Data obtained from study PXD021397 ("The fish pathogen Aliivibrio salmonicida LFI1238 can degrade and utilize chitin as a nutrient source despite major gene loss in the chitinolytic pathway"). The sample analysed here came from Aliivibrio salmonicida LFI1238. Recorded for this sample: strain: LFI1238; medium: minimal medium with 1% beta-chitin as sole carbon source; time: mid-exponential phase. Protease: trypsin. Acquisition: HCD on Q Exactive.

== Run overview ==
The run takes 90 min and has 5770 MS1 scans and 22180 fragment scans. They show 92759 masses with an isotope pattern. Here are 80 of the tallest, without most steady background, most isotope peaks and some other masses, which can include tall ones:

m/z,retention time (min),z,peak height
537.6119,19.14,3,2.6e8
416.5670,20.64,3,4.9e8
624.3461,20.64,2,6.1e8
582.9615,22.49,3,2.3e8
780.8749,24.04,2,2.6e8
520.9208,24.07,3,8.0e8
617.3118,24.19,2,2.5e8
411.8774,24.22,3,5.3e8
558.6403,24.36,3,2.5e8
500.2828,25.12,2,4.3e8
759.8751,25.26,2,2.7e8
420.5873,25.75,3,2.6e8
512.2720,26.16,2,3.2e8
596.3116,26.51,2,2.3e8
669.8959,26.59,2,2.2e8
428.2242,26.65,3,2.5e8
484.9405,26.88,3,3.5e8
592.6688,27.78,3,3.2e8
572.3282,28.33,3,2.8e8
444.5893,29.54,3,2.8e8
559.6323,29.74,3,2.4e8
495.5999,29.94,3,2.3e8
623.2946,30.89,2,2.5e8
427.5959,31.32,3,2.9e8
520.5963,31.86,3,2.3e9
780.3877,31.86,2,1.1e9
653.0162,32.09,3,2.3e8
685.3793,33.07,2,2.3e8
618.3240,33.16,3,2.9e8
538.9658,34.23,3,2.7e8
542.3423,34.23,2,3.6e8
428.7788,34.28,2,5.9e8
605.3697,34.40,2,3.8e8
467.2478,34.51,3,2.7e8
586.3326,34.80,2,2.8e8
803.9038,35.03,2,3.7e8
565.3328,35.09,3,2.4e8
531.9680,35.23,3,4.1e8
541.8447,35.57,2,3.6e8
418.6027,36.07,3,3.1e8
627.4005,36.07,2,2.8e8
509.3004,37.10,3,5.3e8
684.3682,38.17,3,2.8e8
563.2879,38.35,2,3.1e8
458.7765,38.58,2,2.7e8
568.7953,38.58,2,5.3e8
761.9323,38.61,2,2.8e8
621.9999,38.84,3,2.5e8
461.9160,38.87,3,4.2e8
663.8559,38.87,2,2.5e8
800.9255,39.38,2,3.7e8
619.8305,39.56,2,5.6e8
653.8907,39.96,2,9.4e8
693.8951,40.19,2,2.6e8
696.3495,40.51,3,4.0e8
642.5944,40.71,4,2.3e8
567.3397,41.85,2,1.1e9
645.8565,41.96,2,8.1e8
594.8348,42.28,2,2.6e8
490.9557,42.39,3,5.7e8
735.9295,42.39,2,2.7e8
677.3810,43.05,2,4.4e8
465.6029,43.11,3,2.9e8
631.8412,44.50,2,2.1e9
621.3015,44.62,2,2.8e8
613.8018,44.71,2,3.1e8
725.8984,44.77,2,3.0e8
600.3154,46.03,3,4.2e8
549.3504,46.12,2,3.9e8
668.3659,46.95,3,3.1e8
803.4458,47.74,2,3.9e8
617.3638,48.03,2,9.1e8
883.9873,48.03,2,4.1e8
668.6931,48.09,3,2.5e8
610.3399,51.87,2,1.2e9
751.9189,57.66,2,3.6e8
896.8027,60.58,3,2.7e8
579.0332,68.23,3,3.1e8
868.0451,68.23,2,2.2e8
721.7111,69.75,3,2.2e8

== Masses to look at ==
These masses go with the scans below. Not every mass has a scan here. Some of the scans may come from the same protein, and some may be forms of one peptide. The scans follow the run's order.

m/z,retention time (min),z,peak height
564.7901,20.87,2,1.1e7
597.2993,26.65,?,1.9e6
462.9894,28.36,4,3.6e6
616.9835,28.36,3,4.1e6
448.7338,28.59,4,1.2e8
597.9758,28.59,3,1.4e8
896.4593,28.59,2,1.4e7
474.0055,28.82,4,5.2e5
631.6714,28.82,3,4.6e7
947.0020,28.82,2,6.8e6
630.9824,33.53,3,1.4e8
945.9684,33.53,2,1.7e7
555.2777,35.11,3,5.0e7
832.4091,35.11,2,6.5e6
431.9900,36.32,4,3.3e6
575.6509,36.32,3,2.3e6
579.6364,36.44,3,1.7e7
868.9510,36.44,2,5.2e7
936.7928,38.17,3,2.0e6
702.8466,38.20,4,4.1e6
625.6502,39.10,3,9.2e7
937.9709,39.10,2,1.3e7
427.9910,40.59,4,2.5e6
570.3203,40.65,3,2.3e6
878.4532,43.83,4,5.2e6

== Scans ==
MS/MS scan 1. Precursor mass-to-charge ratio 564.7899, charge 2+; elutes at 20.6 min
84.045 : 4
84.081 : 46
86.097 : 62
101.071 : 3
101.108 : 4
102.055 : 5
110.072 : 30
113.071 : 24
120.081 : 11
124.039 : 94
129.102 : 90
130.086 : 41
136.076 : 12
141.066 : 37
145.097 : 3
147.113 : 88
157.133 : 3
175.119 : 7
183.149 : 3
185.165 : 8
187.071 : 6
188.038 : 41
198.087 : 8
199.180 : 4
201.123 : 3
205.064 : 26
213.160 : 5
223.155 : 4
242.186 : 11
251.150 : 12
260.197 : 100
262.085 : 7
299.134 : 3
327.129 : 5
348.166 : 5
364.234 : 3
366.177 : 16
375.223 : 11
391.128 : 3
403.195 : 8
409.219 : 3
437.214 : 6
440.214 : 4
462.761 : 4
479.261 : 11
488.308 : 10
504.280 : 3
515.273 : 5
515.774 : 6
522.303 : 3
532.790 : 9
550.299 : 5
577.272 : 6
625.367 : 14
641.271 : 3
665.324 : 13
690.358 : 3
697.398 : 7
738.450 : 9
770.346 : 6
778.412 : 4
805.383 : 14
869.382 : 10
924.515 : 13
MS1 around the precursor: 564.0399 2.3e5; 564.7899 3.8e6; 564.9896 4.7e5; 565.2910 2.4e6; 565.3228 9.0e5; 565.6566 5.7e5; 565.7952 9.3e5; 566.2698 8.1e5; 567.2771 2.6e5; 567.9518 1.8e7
Interpretation: GM[+15.9949]GELHLDIK
P(correct): 99%
Other possibilities: nothing close
Ions assigned:
| m/z | ion |
|---|---|
| 147.11 | y1 |
| 260.20 | y2 |
| 375.22 | y3 |
| 488.31 | y4 |
| 625.37 | y5 |
| 738.45 | y6 |
| 924.52 | y8 |
| 462.76 | y8 2+ |
| 205.06 | b2 |
| 262.09 | b3 |
| 391.13 | b4 |
| 641.27 | b6 |
| 869.38 | b8 |
| 129.10 | y1-H2O |
| 130.09 | y1-NH3 |
| 242.19 | y2-H2O |
| 141.07 | b2-CH4SO |
| 198.09 | b3-CH4SO |
| 327.13 | b4-CH4SO |
| 440.21 | b5-CH4SO |
| 577.27 | b6-CH4SO |
| 690.36 | b7-CH4SO |
| 805.38 | b8-CH4SO |
| 532.79 | p-CH4SO 2+ |
| 187.07 | int. GE |
| 223.16 | int. LH-CO |
| 251.15 | int. LH |
| 364.23 | int. LHL |
| 366.18 | int. HLD |
| 437.21 | int. GELH |
| 479.26 | int. LHLD |
| 84.05 | imm. E-H2O |
| 84.08 | imm. K-NH3 |
| 86.10 | imm. L/I |
| 101.11 | imm. K |
| 102.06 | imm. E |
| 110.07 | imm. H |

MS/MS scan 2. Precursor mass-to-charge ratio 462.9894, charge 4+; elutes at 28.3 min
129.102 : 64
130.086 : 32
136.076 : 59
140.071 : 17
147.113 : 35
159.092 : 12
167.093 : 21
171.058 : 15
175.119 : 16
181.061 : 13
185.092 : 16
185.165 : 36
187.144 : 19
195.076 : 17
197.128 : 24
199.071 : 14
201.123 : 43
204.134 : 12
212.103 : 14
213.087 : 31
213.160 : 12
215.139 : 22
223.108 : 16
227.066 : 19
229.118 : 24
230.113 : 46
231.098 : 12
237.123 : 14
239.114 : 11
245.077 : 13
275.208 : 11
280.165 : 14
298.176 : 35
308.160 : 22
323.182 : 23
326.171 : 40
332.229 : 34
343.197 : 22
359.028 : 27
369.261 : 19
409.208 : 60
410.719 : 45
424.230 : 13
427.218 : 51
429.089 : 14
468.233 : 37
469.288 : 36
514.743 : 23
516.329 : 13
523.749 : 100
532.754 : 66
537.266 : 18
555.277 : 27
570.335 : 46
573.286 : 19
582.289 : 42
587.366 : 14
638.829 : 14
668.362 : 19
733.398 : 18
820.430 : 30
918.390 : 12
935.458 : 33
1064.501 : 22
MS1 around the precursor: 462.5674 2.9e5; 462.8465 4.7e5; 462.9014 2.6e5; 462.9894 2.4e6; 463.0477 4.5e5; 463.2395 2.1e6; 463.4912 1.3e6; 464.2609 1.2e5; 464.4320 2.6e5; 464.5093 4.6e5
Interpretation: ETITQLVEDSYTHK[+57.0215]K
P(correct): 45%
Other possibilities: ETITQLVEDSYTH[+57.0215]KK (confidence 30%)
Same sequence; the site is what is uncertain.
Ions assigned under the best match:
| m/z | ion |
|---|---|
| 147.11 | y1 |
| 332.23 | y2 |
| 469.29 | y3 |
| 570.34 | y4 |
| 733.40 | y5 |
| 820.43 | y6 |
| 410.72 | y6 2+ |
| 935.46 | y7 |
| 468.23 | y7 2+ |
| 1064.50 | y8 |
| 532.75 | y8 2+ |
| 582.29 | y9 2+ |
| 638.83 | y10 2+ |
| 231.10 | b2 |
| 573.29 | b5 |
| 129.10 | y1-H2O |
| 130.09 | y1-NH3 |
| 523.75 | y8-H2O 2+ |
| 213.09 | b2-H2O |
| 326.17 | b3-H2O |
| 427.22 | b4-H2O |
| 555.28 | b5-H2O |
| 668.36 | b6-H2O |
| 185.17 | int. LV-CO |
| 187.14 | int. TI-CO |
| 197.13 | int. TI-H2O |
| 201.12 | int. VE-CO |
| 212.10 | int. TQ-H2O |
| 213.16 | int. LV |
| 215.14 | int. TI |
| 227.07 | int. ED-H2O |
| 229.12 | int. VE |
| 230.11 | int. TQ |
| 239.11 | int. TH |
| 245.08 | int. ED |
| 323.18 | int. HK[+57.0215] |
| 343.20 | int. ITQ |
| 424.23 | int. THK[+57.0215] |
| 136.08 | imm. Y |

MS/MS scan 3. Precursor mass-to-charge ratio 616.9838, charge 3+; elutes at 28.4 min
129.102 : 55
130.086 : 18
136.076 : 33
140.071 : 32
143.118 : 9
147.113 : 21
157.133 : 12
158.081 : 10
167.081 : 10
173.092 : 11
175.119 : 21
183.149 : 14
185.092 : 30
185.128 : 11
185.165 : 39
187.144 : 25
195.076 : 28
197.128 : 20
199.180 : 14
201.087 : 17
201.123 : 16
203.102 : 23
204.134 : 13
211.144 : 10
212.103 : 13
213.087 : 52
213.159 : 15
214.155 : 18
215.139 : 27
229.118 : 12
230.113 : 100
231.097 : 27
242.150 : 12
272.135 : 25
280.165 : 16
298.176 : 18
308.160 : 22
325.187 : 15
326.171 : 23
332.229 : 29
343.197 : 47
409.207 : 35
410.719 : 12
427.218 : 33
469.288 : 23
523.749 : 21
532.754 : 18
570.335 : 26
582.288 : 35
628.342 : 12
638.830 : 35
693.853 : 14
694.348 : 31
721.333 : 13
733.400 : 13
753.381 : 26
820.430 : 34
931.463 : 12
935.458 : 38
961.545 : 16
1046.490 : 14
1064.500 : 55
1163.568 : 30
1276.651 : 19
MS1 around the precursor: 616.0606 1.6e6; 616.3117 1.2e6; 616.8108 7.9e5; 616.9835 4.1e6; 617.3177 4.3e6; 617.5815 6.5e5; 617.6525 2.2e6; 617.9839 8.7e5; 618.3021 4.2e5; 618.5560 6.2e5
Interpretation: ETITQLVEDSYTHK[+57.0215]K
P(correct): 70%
Other possibilities: nothing close
Ions assigned:
| m/z | ion |
|---|---|
| 147.11 | y1 |
| 332.23 | y2 |
| 469.29 | y3 |
| 570.34 | y4 |
| 733.40 | y5 |
| 820.43 | y6 |
| 410.72 | y6 2+ |
| 935.46 | y7 |
| 1064.50 | y8 |
| 532.75 | y8 2+ |
| 1163.57 | y9 |
| 582.29 | y9 2+ |
| 1276.65 | y10 |
| 638.83 | y10 2+ |
| 753.38 | y12 2+ |
| 231.10 | b2 |
| 129.10 | y1-H2O |
| 130.09 | y1-NH3 |
| 1046.49 | y8-H2O |
| 523.75 | y8-H2O 2+ |
| 693.85 | y11-H2O 2+ |
| 694.35 | y11-NH3 2+ |
| 213.09 | b2-H2O |
| 326.17 | b3-H2O |
| 427.22 | b4-H2O |
| 203.10 | a2 |
| 185.17 | int. LV-CO |
| 187.14 | int. TI-CO |
| 197.13 | int. TI-H2O |
| 201.12 | int. VE-CO |
| 212.10 | int. TQ-H2O |
| 213.16 | int. LV |
| 214.16 | int. QL-CO |
| 215.14 | int. TI |
| 229.12 | int. VE |
| 230.11 | int. TQ |
| 242.15 | int. QL |
| 325.19 | int. ITQ-H2O |
| 343.20 | int. ITQ |
| 136.08 | imm. Y |

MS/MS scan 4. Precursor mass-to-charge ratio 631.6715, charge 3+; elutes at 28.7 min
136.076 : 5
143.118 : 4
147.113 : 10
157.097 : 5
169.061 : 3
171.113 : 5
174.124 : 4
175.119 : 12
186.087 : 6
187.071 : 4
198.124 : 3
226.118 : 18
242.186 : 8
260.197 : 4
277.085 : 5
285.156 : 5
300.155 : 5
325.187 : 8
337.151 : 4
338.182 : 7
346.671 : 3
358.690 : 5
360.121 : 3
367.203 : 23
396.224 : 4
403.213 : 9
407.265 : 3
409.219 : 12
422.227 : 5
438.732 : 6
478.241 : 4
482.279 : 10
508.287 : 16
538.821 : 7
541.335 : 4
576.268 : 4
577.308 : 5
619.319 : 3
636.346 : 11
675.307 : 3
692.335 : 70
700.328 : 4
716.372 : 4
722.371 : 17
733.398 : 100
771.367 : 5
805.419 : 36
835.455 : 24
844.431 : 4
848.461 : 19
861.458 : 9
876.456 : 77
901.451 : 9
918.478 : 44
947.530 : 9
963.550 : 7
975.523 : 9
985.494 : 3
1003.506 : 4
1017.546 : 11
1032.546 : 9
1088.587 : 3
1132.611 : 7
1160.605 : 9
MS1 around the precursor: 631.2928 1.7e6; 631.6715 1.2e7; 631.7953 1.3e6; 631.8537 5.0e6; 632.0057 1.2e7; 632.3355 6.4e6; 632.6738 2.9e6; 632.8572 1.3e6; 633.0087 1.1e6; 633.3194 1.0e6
Interpretation: RTYGVDLAVGQPQVAYR
P(correct): 99%
Other possibilities: nothing close
Ions assigned:
| m/z | ion |
|---|---|
| 175.12 | y1 |
| 338.18 | y2 |
| 409.22 | y3 |
| 508.29 | y4 |
| 636.35 | y5 |
| 733.40 | y6 |
| 367.20 | y6 2+ |
| 861.46 | y7 |
| 918.48 | y8 |
| 1017.55 | y9 |
| 1088.59 | y10 |
| 478.24 | b4 |
| 577.31 | b5 |
| 692.34 | b6 |
| 346.67 | b6 2+ |
| 805.42 | b7 |
| 403.21 | b7 2+ |
| 876.46 | b8 |
| 438.73 | b8 2+ |
| 975.52 | b9 |
| 1032.55 | b10 |
| 1160.61 | b11 |
| 619.32 | y5-NH3 |
| 716.37 | y6-NH3 |
| 358.69 | y6-NH3 2+ |
| 844.43 | y7-NH3 |
| 901.45 | y8-NH3 |
| 675.31 | b6-NH3 |
| 848.46 | a8 |
| 947.53 | a9 |
| 1132.61 | a11 |
| 143.12 | int. AV-CO |
| 157.10 | int. GV |
| 171.11 | int. AV |
| 186.09 | int. GQ |
| 198.12 | int. QP-CO |
| 226.12 | int. QP |
| 285.16 | int. VGQ |
| 300.16 | int. DLA |
| 325.19 | int. PQV |
| 396.22 | int. PQVA |
| 136.08 | imm. Y |

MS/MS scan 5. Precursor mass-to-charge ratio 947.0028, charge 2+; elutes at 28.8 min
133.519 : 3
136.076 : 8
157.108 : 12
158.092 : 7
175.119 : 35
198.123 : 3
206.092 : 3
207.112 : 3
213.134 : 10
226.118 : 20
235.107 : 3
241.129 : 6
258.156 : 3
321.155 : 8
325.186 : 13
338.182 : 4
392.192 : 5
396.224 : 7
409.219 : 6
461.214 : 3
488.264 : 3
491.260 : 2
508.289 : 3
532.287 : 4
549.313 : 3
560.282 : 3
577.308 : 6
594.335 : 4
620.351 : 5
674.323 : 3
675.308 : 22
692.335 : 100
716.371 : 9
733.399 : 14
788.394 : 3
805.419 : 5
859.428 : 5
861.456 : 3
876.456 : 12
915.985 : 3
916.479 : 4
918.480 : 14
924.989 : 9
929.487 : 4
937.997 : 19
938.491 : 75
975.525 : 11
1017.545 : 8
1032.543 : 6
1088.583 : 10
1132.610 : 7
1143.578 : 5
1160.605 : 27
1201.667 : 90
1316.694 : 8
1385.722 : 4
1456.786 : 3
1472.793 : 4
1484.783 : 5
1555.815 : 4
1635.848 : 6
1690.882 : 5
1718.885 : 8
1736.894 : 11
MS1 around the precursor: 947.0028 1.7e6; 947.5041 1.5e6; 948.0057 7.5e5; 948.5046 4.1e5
The same neutral mass as scan 4, in a different charge state and at about the same time. Shared peaks include that scan's y2, y3, y4, y6, y7, y8, y9 and y10.
Interpretation: RTYGVDLAVGQPQVAYR
P(correct): 99%
Other possibilities: nothing close
Ions assigned:
| m/z | ion |
|---|---|
| 175.12 | y1 |
| 338.18 | y2 |
| 409.22 | y3 |
| 508.29 | y4 |
| 733.40 | y6 |
| 861.46 | y7 |
| 918.48 | y8 |
| 1017.55 | y9 |
| 1088.58 | y10 |
| 1201.67 | y11 |
| 1316.69 | y12 |
| 1472.79 | y14 |
| 1635.85 | y15 |
| 1736.89 | y16 |
| 258.16 | b2 |
| 577.31 | b5 |
| 692.34 | b6 |
| 805.42 | b7 |
| 876.46 | b8 |
| 975.53 | b9 |
| 488.26 | b9 2+ |
| 1032.54 | b10 |
| 1160.61 | b11 |
| 1385.72 | b13 |
| 1484.78 | b14 |
| 1555.82 | b15 |
| 1718.89 | b16 |
| 157.11 | y1-H2O |
| 158.09 | y1-NH3 |
| 321.16 | y2-NH3 |
| 392.19 | y3-NH3 |
| 491.26 | y4-NH3 |
| 716.37 | y6-NH3 |
| 241.13 | b2-NH3 |
| 461.21 | b4-NH3 |
| 560.28 | b5-NH3 |
| 674.32 | b6-H2O |
| 675.31 | b6-NH3 |
| 788.39 | b7-NH3 |
| 859.43 | b8-NH3 |
| 1143.58 | b11-NH3 |
| 549.31 | a5 |
| 1132.61 | a11 |
| 1456.79 | a14 |
| 1690.88 | a16 |
| 938.00 | p-H2O 2+ |
| 938.49 | p-NH3 2+ |
| 198.12 | int. QP-CO |
| 207.11 | int. AY-CO |
| 226.12 | int. QP |
| 235.11 | int. AY |
| 325.19 | int. PQV |
| 396.22 | int. PQVA |
| 136.08 | imm. Y |

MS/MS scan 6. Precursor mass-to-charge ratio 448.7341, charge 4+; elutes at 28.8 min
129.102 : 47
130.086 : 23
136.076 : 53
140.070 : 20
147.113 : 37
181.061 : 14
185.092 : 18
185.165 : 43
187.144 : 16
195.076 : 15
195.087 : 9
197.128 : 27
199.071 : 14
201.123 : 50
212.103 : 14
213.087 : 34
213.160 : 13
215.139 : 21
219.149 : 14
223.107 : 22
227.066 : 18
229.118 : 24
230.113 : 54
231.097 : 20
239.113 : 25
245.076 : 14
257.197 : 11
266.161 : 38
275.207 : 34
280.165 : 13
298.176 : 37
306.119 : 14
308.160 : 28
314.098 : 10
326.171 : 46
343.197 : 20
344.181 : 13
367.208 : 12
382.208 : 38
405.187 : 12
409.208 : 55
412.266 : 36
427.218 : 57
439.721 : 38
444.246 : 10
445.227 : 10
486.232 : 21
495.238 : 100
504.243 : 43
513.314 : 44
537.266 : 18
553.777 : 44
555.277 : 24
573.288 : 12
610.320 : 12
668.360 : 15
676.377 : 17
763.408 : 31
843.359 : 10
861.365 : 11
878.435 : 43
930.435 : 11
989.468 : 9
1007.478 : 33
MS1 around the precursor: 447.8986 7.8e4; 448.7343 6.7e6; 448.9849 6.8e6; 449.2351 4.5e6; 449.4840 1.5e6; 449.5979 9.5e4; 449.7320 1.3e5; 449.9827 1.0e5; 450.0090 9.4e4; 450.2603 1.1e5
Interpretation: ETITQLVEDSYTHKK
P(correct): 99%
Other possibilities: nothing close
Ions assigned:
| m/z | ion |
|---|---|
| 147.11 | y1 |
| 275.21 | y2 |
| 412.27 | y3 |
| 513.31 | y4 |
| 676.38 | y5 |
| 763.41 | y6 |
| 382.21 | y6 2+ |
| 878.44 | y7 |
| 439.72 | y7 2+ |
| 1007.48 | y8 |
| 504.24 | y8 2+ |
| 553.78 | y9 2+ |
| 610.32 | y10 2+ |
| 231.10 | b2 |
| 344.18 | b3 |
| 445.23 | b4 |
| 573.29 | b5 |
| 129.10 | y1-H2O |
| 130.09 | y1-NH3 |
| 257.20 | y2-H2O |
| 989.47 | y8-H2O |
| 495.24 | y8-H2O 2+ |
| 213.09 | b2-H2O |
| 326.17 | b3-H2O |
| 427.22 | b4-H2O |
| 555.28 | b5-H2O |
| 668.36 | b6-H2O |
| 185.17 | int. LV-CO |
| 187.14 | int. TI-CO |
| 197.13 | int. TI-H2O |
| 201.12 | int. VE-CO |
| 212.10 | int. TQ-H2O |
| 213.16 | int. LV |
| 215.14 | int. TI |
| 227.07 | int. ED-H2O |
| 229.12 | int. VE |
| 230.11 | int. TQ |
| 239.11 | int. TH |
| 245.08 | int. ED |
| 266.16 | int. HK |
| 343.20 | int. ITQ |
| 367.21 | int. THK |
| 444.25 | int. TITQ |
| 136.08 | imm. Y |

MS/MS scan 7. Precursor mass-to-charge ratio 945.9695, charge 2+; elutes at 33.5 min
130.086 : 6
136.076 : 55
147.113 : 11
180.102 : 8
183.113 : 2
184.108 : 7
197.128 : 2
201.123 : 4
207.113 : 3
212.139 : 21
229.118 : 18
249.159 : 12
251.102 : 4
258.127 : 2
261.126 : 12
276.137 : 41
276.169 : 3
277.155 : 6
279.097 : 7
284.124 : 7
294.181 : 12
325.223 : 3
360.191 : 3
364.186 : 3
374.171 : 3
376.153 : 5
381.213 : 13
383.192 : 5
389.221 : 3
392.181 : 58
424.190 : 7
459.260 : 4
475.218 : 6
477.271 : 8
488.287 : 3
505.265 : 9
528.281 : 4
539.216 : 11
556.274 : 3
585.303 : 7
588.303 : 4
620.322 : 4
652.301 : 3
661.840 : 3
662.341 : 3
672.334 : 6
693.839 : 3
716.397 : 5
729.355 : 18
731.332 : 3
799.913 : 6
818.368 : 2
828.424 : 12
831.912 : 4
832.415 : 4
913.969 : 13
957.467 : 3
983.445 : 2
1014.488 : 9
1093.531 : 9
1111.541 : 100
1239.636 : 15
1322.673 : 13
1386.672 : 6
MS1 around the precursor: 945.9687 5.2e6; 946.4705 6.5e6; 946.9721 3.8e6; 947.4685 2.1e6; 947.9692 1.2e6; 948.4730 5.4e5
Interpretation: IDYIM[+15.9949]KPGEVGSGFSFK
P(correct): 99%
Other possibilities: nothing close
Ions assigned:
| m/z | ion |
|---|---|
| 147.11 | y1 |
| 294.18 | y2 |
| 381.21 | y3 |
| 528.28 | y4 |
| 585.30 | y5 |
| 672.33 | y6 |
| 729.36 | y7 |
| 828.42 | y8 |
| 957.47 | y9 |
| 1014.49 | y10 |
| 1111.54 | y11 |
| 556.27 | y11 2+ |
| 1239.64 | y12 |
| 620.32 | y12 2+ |
| 1386.67 | y13 |
| 693.84 | y13 2+ |
| 831.91 | y15 2+ |
| 229.12 | b2 |
| 392.18 | b3 |
| 505.27 | b4 |
| 652.30 | b5 |
| 130.09 | y1-NH3 |
| 276.17 | y2-H2O |
| 277.16 | y2-NH3 |
| 1093.53 | y11-H2O |
| 1322.67 | y13-CH4SO |
| 661.84 | y13-CH4SO 2+ |
| 799.91 | y15-CH4SO 2+ |
| 374.17 | b3-H2O |
| 588.30 | b5-CH4SO |
| 716.40 | b6-CH4SO |
| 201.12 | a2 |
| 364.19 | a3 |
| 477.27 | a4 |
| 913.97 | p-CH4SO 2+ |
| 251.10 | int. DY-CO |
| 261.13 | int. IM[+15.9949] |
| 276.14 | int. M[+15.9949]K |
| 279.10 | int. DY |
| 284.12 | int. PGE |
| 383.19 | int. PGEV |
| 389.22 | int. IM[+15.9949]K |
| 424.19 | int. YIM[+15.9949] |
| 539.22 | int. DYIM[+15.9949] |
| 136.08 | imm. Y |
| 662.34 | y13-CH4SO 2+ M+1 |
| 832.42 | y15 2+ M+1 |

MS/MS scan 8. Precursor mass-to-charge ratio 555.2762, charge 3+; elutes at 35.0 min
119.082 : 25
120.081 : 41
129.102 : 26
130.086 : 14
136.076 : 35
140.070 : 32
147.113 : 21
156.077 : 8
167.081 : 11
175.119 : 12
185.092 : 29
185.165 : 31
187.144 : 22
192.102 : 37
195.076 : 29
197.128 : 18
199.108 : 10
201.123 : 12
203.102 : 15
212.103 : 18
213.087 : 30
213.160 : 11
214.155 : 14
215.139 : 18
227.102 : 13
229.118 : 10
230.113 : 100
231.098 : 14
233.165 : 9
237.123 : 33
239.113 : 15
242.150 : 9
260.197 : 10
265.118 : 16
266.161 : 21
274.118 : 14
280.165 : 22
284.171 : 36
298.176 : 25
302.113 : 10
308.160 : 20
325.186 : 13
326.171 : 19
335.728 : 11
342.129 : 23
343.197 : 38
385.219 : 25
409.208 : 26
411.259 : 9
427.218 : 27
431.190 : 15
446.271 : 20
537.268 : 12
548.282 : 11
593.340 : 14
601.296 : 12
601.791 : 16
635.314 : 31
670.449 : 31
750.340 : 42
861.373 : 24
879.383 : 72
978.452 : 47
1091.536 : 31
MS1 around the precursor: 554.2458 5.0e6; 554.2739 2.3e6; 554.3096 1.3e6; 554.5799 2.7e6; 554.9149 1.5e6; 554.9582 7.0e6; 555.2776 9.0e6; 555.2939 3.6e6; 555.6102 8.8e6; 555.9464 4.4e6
Against scan 6, the neutral mass is about 128.10 Da lighter. Shared peaks include that scan's b2 and y1. Shifted by that mass: scan 6's y3 to 284.17 (y2 here), y4 to 385.22 (y3 here), y5 to 548.28 (y4 here), y6 to 635.31 (y5 here), y7 to 750.34 (y6 here).
Interpretation: ETITQLVEDSYTHK
P(correct): 99%
Other possibilities: nothing close
Ions assigned:
| m/z | ion |
|---|---|
| 147.11 | y1 |
| 284.17 | y2 |
| 385.22 | y3 |
| 548.28 | y4 |
| 635.31 | y5 |
| 750.34 | y6 |
| 879.38 | y7 |
| 978.45 | y8 |
| 1091.54 | y9 |
| 231.10 | b2 |
| 129.10 | y1-H2O |
| 130.09 | y1-NH3 |
| 266.16 | y2-H2O |
| 861.37 | y7-H2O |
| 431.19 | y7-H2O 2+ |
| 537.27 | y9-H2O 2+ |
| 601.30 | y10-H2O 2+ |
| 601.79 | y10-NH3 2+ |
| 213.09 | b2-H2O |
| 326.17 | b3-H2O |
| 427.22 | b4-H2O |
| 203.10 | a2 |
| 325.19 | int. ITQ-H2O |
| 343.20 | int. ITQ |
| 136.08 | imm. Y |

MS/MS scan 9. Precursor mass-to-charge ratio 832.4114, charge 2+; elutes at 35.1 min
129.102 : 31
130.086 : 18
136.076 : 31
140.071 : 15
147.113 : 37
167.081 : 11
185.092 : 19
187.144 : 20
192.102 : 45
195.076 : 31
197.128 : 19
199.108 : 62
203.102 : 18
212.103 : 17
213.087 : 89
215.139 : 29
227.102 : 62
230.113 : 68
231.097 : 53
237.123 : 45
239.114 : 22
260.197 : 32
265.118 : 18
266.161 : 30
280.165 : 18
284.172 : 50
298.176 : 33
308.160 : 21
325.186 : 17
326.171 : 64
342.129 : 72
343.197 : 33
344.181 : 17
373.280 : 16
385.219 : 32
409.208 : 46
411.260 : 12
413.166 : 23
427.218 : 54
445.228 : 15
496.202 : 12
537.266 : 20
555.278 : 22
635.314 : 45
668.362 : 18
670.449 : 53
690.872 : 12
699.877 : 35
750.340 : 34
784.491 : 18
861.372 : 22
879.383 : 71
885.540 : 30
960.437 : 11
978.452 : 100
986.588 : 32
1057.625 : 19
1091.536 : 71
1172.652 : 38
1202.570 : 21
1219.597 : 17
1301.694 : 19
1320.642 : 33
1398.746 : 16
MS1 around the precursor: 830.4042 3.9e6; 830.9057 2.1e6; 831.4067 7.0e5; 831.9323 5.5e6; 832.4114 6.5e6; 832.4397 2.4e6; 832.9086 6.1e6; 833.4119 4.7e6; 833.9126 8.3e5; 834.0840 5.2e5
Same neutral mass as scan 8, at another charge and at about the same time. Shared peaks include scan 8's y1, y2, y3, y5, y6, y7, y8 and y9.
Interpretation: ETITQLVEDSYTHK
P(correct): 99%
Other possibilities: nothing close
Ions assigned:
| m/z | ion |
|---|---|
| 147.11 | y1 |
| 284.17 | y2 |
| 385.22 | y3 |
| 635.31 | y5 |
| 750.34 | y6 |
| 879.38 | y7 |
| 978.45 | y8 |
| 1091.54 | y9 |
| 1219.60 | y10 |
| 1320.64 | y11 |
| 231.10 | b2 |
| 344.18 | b3 |
| 445.23 | b4 |
| 129.10 | y1-H2O |
| 130.09 | y1-NH3 |
| 266.16 | y2-H2O |
| 861.37 | y7-H2O |
| 960.44 | y8-H2O |
| 537.27 | y9-H2O 2+ |
| 1202.57 | y10-NH3 |
| 213.09 | b2-H2O |
| 326.17 | b3-H2O |
| 427.22 | b4-H2O |
| 555.28 | b5-H2O |
| 668.36 | b6-H2O |
| 203.10 | a2 |
| 187.14 | int. TI-CO |
| 197.13 | int. TI-H2O |
| 212.10 | int. TQ-H2O |
| 215.14 | int. TI |
| 230.11 | int. TQ |
| 239.11 | int. TH |
| 325.19 | int. ITQ-H2O |
| 343.20 | int. ITQ |
| 136.08 | imm. Y |
Looks chimeric with: YTPEDATTNPSLILK (2+), giving y2 260.20, b2 265.12, y3 373.28, y6 670.45, y7 784.49, y8 885.54, y9 986.59, y10 1057.63, y11 1172.65, y12 1301.69, y13 1398.75

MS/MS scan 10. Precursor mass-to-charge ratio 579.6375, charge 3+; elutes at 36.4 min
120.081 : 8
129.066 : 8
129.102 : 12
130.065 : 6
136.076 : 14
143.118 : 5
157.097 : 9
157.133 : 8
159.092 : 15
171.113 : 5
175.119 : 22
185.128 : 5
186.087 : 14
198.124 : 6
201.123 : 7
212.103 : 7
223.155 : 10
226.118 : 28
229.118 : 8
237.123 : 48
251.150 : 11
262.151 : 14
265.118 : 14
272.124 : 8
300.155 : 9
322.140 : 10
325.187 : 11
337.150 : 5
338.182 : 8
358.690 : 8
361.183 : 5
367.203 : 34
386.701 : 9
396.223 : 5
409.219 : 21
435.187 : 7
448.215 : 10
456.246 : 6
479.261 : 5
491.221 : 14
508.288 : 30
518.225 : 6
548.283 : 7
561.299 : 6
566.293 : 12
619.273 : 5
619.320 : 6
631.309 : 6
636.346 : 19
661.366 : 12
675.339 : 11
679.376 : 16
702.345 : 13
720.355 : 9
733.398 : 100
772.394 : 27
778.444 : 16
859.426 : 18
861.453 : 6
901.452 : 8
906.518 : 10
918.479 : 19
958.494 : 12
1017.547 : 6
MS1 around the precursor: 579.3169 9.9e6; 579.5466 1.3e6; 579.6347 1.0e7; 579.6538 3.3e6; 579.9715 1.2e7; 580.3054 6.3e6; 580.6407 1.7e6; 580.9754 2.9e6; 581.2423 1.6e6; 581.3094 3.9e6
Compared with scan 5, the neutral mass is about 156.10 Da lighter. Recurring here: scan 5's y1, y2, y3, y4, y6, y7, y8 and y9. Moved by the same mass: that scan's b8 to 720.36 (b7 here).
Interpretation: TYGVDLAVGQPQVAYR
P(correct): 99%
Other possibilities: nothing close
Ions assigned:
| m/z | ion |
|---|---|
| 175.12 | y1 |
| 338.18 | y2 |
| 409.22 | y3 |
| 508.29 | y4 |
| 636.35 | y5 |
| 733.40 | y6 |
| 367.20 | y6 2+ |
| 861.45 | y7 |
| 918.48 | y8 |
| 1017.55 | y9 |
| 265.12 | b2 |
| 322.14 | b3 |
| 720.36 | b7 |
| 619.32 | y5-NH3 |
| 358.69 | y6-NH3 2+ |
| 901.45 | y8-NH3 |
| 518.23 | b5-H2O |
| 631.31 | b6-H2O |
| 702.35 | b7-H2O |
| 237.12 | a2 |
| 129.10 | int. GV-CO |
| 143.12 | int. AV-CO |
| 157.10 | int. GV |
| 157.13 | int. LA-CO |
| 171.11 | int. AV |
| 185.13 | int. LA |
| 186.09 | int. GQ |
| 198.12 | int. QP-CO |
| 201.12 | int. DL-CO |
| 226.12 | int. QP |
| 229.12 | int. DL |
| 272.12 | int. GVD |
| 300.16 | int. DLA |
| 325.19 | int. PQV |
| 396.22 | int. PQVA |
| 435.19 | int. YGVD |
| 136.08 | imm. Y |
Looks chimeric with: HILDSIVVSPNLSGER (3+), giving b2 251.15, y3 361.18, y4 448.22, b4 479.26, y5 561.30, b5 566.29, y6 675.34, b6 679.38, y7 772.39, b7 778.44, y8 859.43, y9 958.49

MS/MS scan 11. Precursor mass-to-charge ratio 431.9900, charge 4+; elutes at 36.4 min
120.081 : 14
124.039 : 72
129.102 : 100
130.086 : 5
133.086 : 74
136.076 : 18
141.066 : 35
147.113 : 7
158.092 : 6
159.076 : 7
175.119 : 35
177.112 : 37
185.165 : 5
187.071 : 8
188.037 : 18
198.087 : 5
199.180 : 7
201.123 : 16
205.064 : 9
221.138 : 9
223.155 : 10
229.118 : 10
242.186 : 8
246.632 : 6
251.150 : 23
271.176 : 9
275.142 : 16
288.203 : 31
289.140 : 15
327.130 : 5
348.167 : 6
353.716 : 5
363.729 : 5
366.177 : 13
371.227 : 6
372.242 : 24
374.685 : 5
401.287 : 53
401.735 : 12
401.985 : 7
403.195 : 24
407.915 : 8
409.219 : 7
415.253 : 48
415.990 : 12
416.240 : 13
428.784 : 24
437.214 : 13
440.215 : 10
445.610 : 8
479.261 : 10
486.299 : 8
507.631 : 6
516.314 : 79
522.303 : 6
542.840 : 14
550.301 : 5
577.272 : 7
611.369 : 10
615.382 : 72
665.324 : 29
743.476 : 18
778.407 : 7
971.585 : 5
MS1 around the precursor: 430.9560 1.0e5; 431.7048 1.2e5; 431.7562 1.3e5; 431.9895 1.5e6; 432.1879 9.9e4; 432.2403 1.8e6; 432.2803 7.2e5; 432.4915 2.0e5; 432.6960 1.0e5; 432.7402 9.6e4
Against scan 1, this peptide measures about 596.37 Da heavier. The peaks in common include that scan's b2. Moved by the same mass: scan 1's y1 to 743.48 (y6 here), y3 to 971.59 (y8 here).
Interpretation: GM[+15.9949]GELHLDIKVDILR
P(correct): 99%
Other possibilities: nothing close
Ions assigned:
| m/z | ion |
|---|---|
| 175.12 | y1 |
| 288.20 | y2 |
| 401.29 | y3 |
| 516.31 | y4 |
| 615.38 | y5 |
| 743.48 | y6 |
| 372.24 | y6 2+ |
| 428.78 | y7 2+ |
| 971.59 | y8 |
| 486.30 | y8 2+ |
| 542.84 | y9 2+ |
| 611.37 | y10 2+ |
| 407.92 | y10 3+ |
| 445.61 | y11 3+ |
| 507.63 | y13 3+ |
| 205.06 | b2 |
| 158.09 | y1-NH3 |
| 271.18 | y2-NH3 |
| 363.73 | y6-NH3 2+ |
| 141.07 | b2-CH4SO |
| 198.09 | b3-CH4SO |
| 327.13 | b4-CH4SO |
| 440.22 | b5-CH4SO |
| 577.27 | b6-CH4SO |
| 415.99 | p-CH4SO 4+ |
| 366.18 | int. HLD |
| 437.21 | int. GELH |
| 479.26 | int. LHLD |
| 416.24 | p-CH4SO 4+ M+1 |

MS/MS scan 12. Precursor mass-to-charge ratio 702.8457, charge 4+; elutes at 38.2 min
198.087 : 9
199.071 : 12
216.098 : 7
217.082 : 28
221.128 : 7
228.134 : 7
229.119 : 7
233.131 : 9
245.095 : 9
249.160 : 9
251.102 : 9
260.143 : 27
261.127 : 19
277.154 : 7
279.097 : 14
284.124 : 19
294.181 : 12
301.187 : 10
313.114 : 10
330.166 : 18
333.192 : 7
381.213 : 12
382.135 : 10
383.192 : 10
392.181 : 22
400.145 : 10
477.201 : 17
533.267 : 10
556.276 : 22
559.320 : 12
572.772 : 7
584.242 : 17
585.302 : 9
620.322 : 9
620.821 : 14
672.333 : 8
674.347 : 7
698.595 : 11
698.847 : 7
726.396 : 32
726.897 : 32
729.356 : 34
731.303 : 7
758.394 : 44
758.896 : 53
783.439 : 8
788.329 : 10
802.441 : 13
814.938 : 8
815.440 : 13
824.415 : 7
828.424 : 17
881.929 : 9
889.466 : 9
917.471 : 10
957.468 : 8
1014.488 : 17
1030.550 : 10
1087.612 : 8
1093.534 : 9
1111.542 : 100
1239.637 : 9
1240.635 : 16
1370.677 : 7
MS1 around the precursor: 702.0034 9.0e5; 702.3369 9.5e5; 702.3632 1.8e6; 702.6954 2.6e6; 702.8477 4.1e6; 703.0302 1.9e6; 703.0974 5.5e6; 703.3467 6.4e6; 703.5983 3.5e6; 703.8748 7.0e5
Compared with scan 7, the neutral mass is about 917.43 Da heavier. Shared peaks include that scan's y7, y8, y9, y10, y11, y11 2+, y12 and y12 2+.
Interpretation: QSGGSGQFGKIDYIMKPGEVGSGFSFK
P(correct): 99%
Other possibilities: nothing close
Ions assigned:
| m/z | ion |
|---|---|
| 294.18 | y2 |
| 381.21 | y3 |
| 585.30 | y5 |
| 672.33 | y6 |
| 729.36 | y7 |
| 828.42 | y8 |
| 957.47 | y9 |
| 1014.49 | y10 |
| 1111.54 | y11 |
| 556.28 | y11 2+ |
| 1239.64 | y12 |
| 620.32 | y12 2+ |
| 1370.68 | y13 |
| 216.10 | b2 |
| 277.15 | y2-NH3 |
| 1093.53 | y11-H2O |
| 198.09 | b2-H2O |
| 199.07 | b2-NH3 |
| 313.11 | b4-NH3 |
| 400.15 | b5-NH3 |
| 584.24 | b7-H2O |
| 788.33 | b9-H2O |
| 572.77 | b12-H2O 2+ |
| 698.60 | p-NH3 4+ |
| 229.12 | int. ID |
| 251.10 | int. DY-CO |
| 260.14 | int. MK |
| 279.10 | int. DY |
| 284.12 | int. PGE |
| 333.19 | int. FGK |
| 383.19 | int. PGEV |
| 392.18 | int. IDY |
| 698.85 | p-NH3 4+ M+1 |
Looks chimeric with: SELM[+15.9949]IPM[+15.9949]AGLIDKDAELAR (3+), giving b2 217.08, b3 330.17, b4 477.20, y5 559.32, y6 674.35, y7 802.44, y8 917.47, y9 1030.55

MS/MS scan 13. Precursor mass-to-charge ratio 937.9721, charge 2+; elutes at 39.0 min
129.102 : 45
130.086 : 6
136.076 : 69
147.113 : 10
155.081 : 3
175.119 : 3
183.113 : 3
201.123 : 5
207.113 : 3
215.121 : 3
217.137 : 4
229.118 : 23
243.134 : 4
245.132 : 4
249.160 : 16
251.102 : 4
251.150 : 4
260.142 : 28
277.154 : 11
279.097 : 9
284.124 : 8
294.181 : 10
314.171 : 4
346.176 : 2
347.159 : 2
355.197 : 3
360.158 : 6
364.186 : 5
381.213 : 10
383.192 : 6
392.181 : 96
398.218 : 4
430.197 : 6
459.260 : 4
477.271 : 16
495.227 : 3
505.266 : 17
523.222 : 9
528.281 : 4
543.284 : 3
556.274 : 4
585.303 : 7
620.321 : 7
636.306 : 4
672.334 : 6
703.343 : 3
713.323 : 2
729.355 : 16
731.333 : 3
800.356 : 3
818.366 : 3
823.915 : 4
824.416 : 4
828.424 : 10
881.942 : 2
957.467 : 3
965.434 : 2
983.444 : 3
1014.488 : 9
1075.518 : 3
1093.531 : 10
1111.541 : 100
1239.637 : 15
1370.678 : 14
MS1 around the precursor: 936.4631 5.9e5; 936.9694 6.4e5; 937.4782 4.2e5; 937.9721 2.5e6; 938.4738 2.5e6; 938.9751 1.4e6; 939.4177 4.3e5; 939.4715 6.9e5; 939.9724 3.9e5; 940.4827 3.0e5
Relative to scan 7, this peptide measures about 15.99 Da lighter. The peaks in common include scan 7's y7, y8, y9, y10, y11, y11 2+, y12 and y12 2+. Shifted by that mass, divided by the ion's charge: scan 7's b5 to 636.31, y13 to 1370.68, y15 2+ to 823.92.
Interpretation: IDYIMKPGEVGSGFSFK
P(correct): 99%
Other possibilities: nothing close
Ions assigned:
| m/z | ion |
|---|---|
| 147.11 | y1 |
| 294.18 | y2 |
| 381.21 | y3 |
| 528.28 | y4 |
| 585.30 | y5 |
| 672.33 | y6 |
| 729.36 | y7 |
| 828.42 | y8 |
| 957.47 | y9 |
| 1014.49 | y10 |
| 1111.54 | y11 |
| 556.27 | y11 2+ |
| 1239.64 | y12 |
| 620.32 | y12 2+ |
| 1370.68 | y13 |
| 823.92 | y15 2+ |
| 229.12 | b2 |
| 392.18 | b3 |
| 505.27 | b4 |
| 636.31 | b5 |
| 129.10 | y1-H2O |
| 130.09 | y1-NH3 |
| 277.15 | y2-NH3 |
| 1093.53 | y11-H2O |
| 201.12 | a2 |
| 364.19 | a3 |
| 477.27 | a4 |
| 155.08 | int. PG |
| 217.14 | int. IM-CO |
| 245.13 | int. IM |
| 251.10 | int. DY-CO |
| 260.14 | int. MK |
| 279.10 | int. DY |
| 284.12 | int. PGE |
| 383.19 | int. PGEV |
| 523.22 | int. DYIM |
| 136.08 | imm. Y |
| 824.42 | y15 2+ M+1 |

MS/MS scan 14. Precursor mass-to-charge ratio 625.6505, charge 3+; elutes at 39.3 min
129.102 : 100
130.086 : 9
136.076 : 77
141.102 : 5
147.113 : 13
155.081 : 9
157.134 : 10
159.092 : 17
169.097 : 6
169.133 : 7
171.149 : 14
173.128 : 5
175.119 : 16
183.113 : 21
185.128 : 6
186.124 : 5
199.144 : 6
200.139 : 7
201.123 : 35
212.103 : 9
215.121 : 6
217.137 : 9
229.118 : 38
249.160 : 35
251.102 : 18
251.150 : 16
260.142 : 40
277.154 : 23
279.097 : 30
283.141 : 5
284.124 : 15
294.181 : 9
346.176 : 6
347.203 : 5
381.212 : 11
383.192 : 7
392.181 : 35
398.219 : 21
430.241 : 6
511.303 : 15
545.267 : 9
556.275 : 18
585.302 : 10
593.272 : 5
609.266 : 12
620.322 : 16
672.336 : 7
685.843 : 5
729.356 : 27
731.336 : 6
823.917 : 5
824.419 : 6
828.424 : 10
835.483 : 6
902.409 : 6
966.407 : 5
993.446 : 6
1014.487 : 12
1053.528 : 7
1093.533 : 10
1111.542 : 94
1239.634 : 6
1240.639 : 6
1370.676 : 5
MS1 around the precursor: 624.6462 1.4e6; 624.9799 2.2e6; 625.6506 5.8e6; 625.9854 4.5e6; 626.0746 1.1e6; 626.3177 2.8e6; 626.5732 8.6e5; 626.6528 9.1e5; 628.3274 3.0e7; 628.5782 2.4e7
The same neutral mass as scan 13, in a different charge state and at about the same time. Shared peaks include that scan's y8, y10, y11, y11 2+, y12, y12 2+, y13 and y15 2+.
Interpretation: IDYIMKPGEVGSGFSFK
P(correct): 99%
Other possibilities: nothing close
Ions assigned:
| m/z | ion |
|---|---|
| 147.11 | y1 |
| 294.18 | y2 |
| 381.21 | y3 |
| 585.30 | y5 |
| 672.34 | y6 |
| 729.36 | y7 |
| 828.42 | y8 |
| 1014.49 | y10 |
| 1111.54 | y11 |
| 556.28 | y11 2+ |
| 1239.63 | y12 |
| 620.32 | y12 2+ |
| 1370.68 | y13 |
| 685.84 | y13 2+ |
| 823.92 | y15 2+ |
| 229.12 | b2 |
| 392.18 | b3 |
| 129.10 | y1-H2O |
| 130.09 | y1-NH3 |
| 277.15 | y2-NH3 |
| 1093.53 | y11-H2O |
| 201.12 | a2 |
| 155.08 | int. PG |
| 251.10 | int. DY-CO |
| 260.14 | int. MK |
| 279.10 | int. DY |
| 284.12 | int. PGE |
| 383.19 | int. PGEV |
| 136.08 | imm. Y |
| 824.42 | y15 2+ M+1 |
| 1240.64 | y12 M+1 |
Looks chimeric with: IHFIIPGGAGGGWDM[+15.9949]TAR (3+), giving y1 175.12, b2 251.15, y3 347.20, b3 398.22, b4 511.30, y5 609.27, b8 835.48, y9 966.41

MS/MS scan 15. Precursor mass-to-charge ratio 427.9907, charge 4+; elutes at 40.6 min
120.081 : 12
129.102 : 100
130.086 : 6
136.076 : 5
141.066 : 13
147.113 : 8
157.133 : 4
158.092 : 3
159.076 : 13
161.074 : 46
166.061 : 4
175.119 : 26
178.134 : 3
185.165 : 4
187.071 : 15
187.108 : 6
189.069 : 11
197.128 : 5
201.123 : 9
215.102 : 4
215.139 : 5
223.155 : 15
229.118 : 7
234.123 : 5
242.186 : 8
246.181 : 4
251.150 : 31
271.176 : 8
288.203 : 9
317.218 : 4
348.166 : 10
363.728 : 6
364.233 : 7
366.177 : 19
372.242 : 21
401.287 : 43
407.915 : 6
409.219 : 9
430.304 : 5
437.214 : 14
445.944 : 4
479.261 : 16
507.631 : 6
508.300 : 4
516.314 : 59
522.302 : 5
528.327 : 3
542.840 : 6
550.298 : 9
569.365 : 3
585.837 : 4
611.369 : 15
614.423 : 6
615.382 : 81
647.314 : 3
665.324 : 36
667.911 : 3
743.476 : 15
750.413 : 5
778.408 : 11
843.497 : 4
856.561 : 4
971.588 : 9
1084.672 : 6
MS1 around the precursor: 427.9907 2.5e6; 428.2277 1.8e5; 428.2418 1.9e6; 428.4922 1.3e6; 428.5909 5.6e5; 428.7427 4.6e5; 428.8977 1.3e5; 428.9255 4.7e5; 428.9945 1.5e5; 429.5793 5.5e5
Against scan 11, the neutral mass is about 16.00 Da lighter. The peaks in common include that scan's y5, y6, y6 2+, y8, y9 2+, y10 2+, y10 3+ and y13 3+. Moved by the same mass: that scan's b2 to 189.07.
Interpretation: GMGELHLDIKVDILR
P(correct): 99%
Other possibilities: nothing close
Ions assigned:
| m/z | ion |
|---|---|
| 175.12 | y1 |
| 288.20 | y2 |
| 401.29 | y3 |
| 516.31 | y4 |
| 615.38 | y5 |
| 743.48 | y6 |
| 372.24 | y6 2+ |
| 856.56 | y7 |
| 971.59 | y8 |
| 1084.67 | y9 |
| 542.84 | y9 2+ |
| 611.37 | y10 2+ |
| 407.92 | y10 3+ |
| 667.91 | y11 2+ |
| 507.63 | y13 3+ |
| 189.07 | b2 |
| 158.09 | y1-NH3 |
| 271.18 | y2-NH3 |
| 363.73 | y6-NH3 2+ |
| 161.07 | a2 |
| 159.08 | int. GE-CO |
| 187.07 | int. GE |
| 187.11 | int. VD-CO |
| 201.12 | int. LD-CO |
| 215.10 | int. VD |
| 223.16 | int. LH-CO |
| 229.12 | int. LD |
| 242.19 | int. IK |
| 251.15 | int. LH |
| 364.23 | int. LHL |
| 366.18 | int. HLD |
| 437.21 | int. GELH |
| 479.26 | int. LHLD |

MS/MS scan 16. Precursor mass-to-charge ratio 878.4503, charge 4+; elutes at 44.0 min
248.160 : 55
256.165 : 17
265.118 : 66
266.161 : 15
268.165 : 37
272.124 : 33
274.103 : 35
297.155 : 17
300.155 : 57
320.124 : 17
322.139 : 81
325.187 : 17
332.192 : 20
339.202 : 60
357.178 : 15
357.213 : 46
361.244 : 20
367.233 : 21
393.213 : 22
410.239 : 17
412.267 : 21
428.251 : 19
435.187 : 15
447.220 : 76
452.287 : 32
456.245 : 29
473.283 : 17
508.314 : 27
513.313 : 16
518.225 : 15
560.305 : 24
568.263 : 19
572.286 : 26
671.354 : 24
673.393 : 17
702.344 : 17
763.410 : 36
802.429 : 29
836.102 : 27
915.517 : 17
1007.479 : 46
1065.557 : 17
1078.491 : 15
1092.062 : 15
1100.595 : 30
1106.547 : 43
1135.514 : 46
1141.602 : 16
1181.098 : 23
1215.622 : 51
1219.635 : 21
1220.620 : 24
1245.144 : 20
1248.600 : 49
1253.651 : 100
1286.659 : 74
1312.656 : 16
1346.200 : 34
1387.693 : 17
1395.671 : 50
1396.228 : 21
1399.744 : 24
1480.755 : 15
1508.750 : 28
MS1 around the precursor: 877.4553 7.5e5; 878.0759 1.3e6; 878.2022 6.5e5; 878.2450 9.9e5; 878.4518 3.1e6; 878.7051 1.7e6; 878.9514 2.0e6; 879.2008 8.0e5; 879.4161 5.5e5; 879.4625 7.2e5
Interpretation: TYGVDLAVGQPQVAYRETITQLVEDSYTHKK with an M+1 precursor
P(correct): 40%
Other possibilities: TYGVDLAVGQ[+0.9840]PQVAYRETITQLVEDSYTHKK (confidence 25%); TYGVDLAVGQPQVAYRETITQ[+0.9840]LVEDSYTHKK (confidence 15%)
Ions assigned under the best match:
| m/z | ion |
|---|---|
| 412.27 | y3 |
| 513.31 | y4 |
| 763.41 | y6 |
| 1007.48 | y8 |
| 1106.55 | y9 |
| 1219.64 | y10 |
| 1253.65 | y21 2+ |
| 836.10 | y21 3+ |
| 1346.20 | y23 2+ |
| 265.12 | b2 |
| 322.14 | b3 |
| 1245.14 | y21-NH3 2+ |
| 518.23 | b5-H2O |
| 702.34 | b7-H2O |
| 272.12 | int. GVD |
| 300.16 | int. DLA |
| 325.19 | int. PQV |
| 435.19 | int. YGVD |

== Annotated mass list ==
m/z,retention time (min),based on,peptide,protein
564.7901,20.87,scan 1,GM[+15.9949]GELHLDIK,fusA
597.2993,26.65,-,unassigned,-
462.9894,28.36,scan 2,ETITQLVEDSYTHK[+57.0215]K (only a guess),"fusA, if the peptide is right"
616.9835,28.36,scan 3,ETITQLVEDSYTHK[+57.0215]K (uncertain),"fusA, if the peptide is right"
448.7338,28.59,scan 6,ETITQLVEDSYTHKK,fusA
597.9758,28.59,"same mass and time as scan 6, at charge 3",ETITQLVEDSYTHKK,fusA
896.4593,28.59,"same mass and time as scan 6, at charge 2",ETITQLVEDSYTHKK,fusA
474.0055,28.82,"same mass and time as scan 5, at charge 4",RTYGVDLAVGQPQVAYR,fusA
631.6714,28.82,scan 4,RTYGVDLAVGQPQVAYR,fusA
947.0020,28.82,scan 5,RTYGVDLAVGQPQVAYR,fusA
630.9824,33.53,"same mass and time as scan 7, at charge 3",IDYIM[+15.9949]KPGEVGSGFSFK,fusA
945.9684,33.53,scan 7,IDYIM[+15.9949]KPGEVGSGFSFK,fusA
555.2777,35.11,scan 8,ETITQLVEDSYTHK,fusA
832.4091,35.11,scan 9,ETITQLVEDSYTHK,fusA
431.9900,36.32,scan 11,GM[+15.9949]GELHLDIKVDILR,fusA
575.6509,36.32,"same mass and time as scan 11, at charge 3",GM[+15.9949]GELHLDIKVDILR,fusA
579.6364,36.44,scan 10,TYGVDLAVGQPQVAYR,fusA
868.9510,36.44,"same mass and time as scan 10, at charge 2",TYGVDLAVGQPQVAYR,fusA
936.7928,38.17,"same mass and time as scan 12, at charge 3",QSGGSGQFGKIDYIMKPGEVGSGFSFK,fusA
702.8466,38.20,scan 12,QSGGSGQFGKIDYIMKPGEVGSGFSFK,fusA
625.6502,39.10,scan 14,IDYIMKPGEVGSGFSFK,fusA
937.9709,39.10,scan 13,IDYIMKPGEVGSGFSFK,fusA
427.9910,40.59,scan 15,GMGELHLDIKVDILR,fusA
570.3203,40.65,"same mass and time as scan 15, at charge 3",GMGELHLDIKVDILR,fusA
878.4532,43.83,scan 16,TYGVDLAVGQPQVAYRETITQLVEDSYTHKK with an M+1 precursor (modification uncertain),fusA

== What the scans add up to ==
- Scans 1, 4, 5, 6, 7, 8, 9, 10, 11, 12, 13, 14, 15 and 16: 9 peptides of Elongation factor G (fusA, B6ENH1). These scans cover residues 449-522 of its 694 residues. Scans 2 and 3 may belong here too.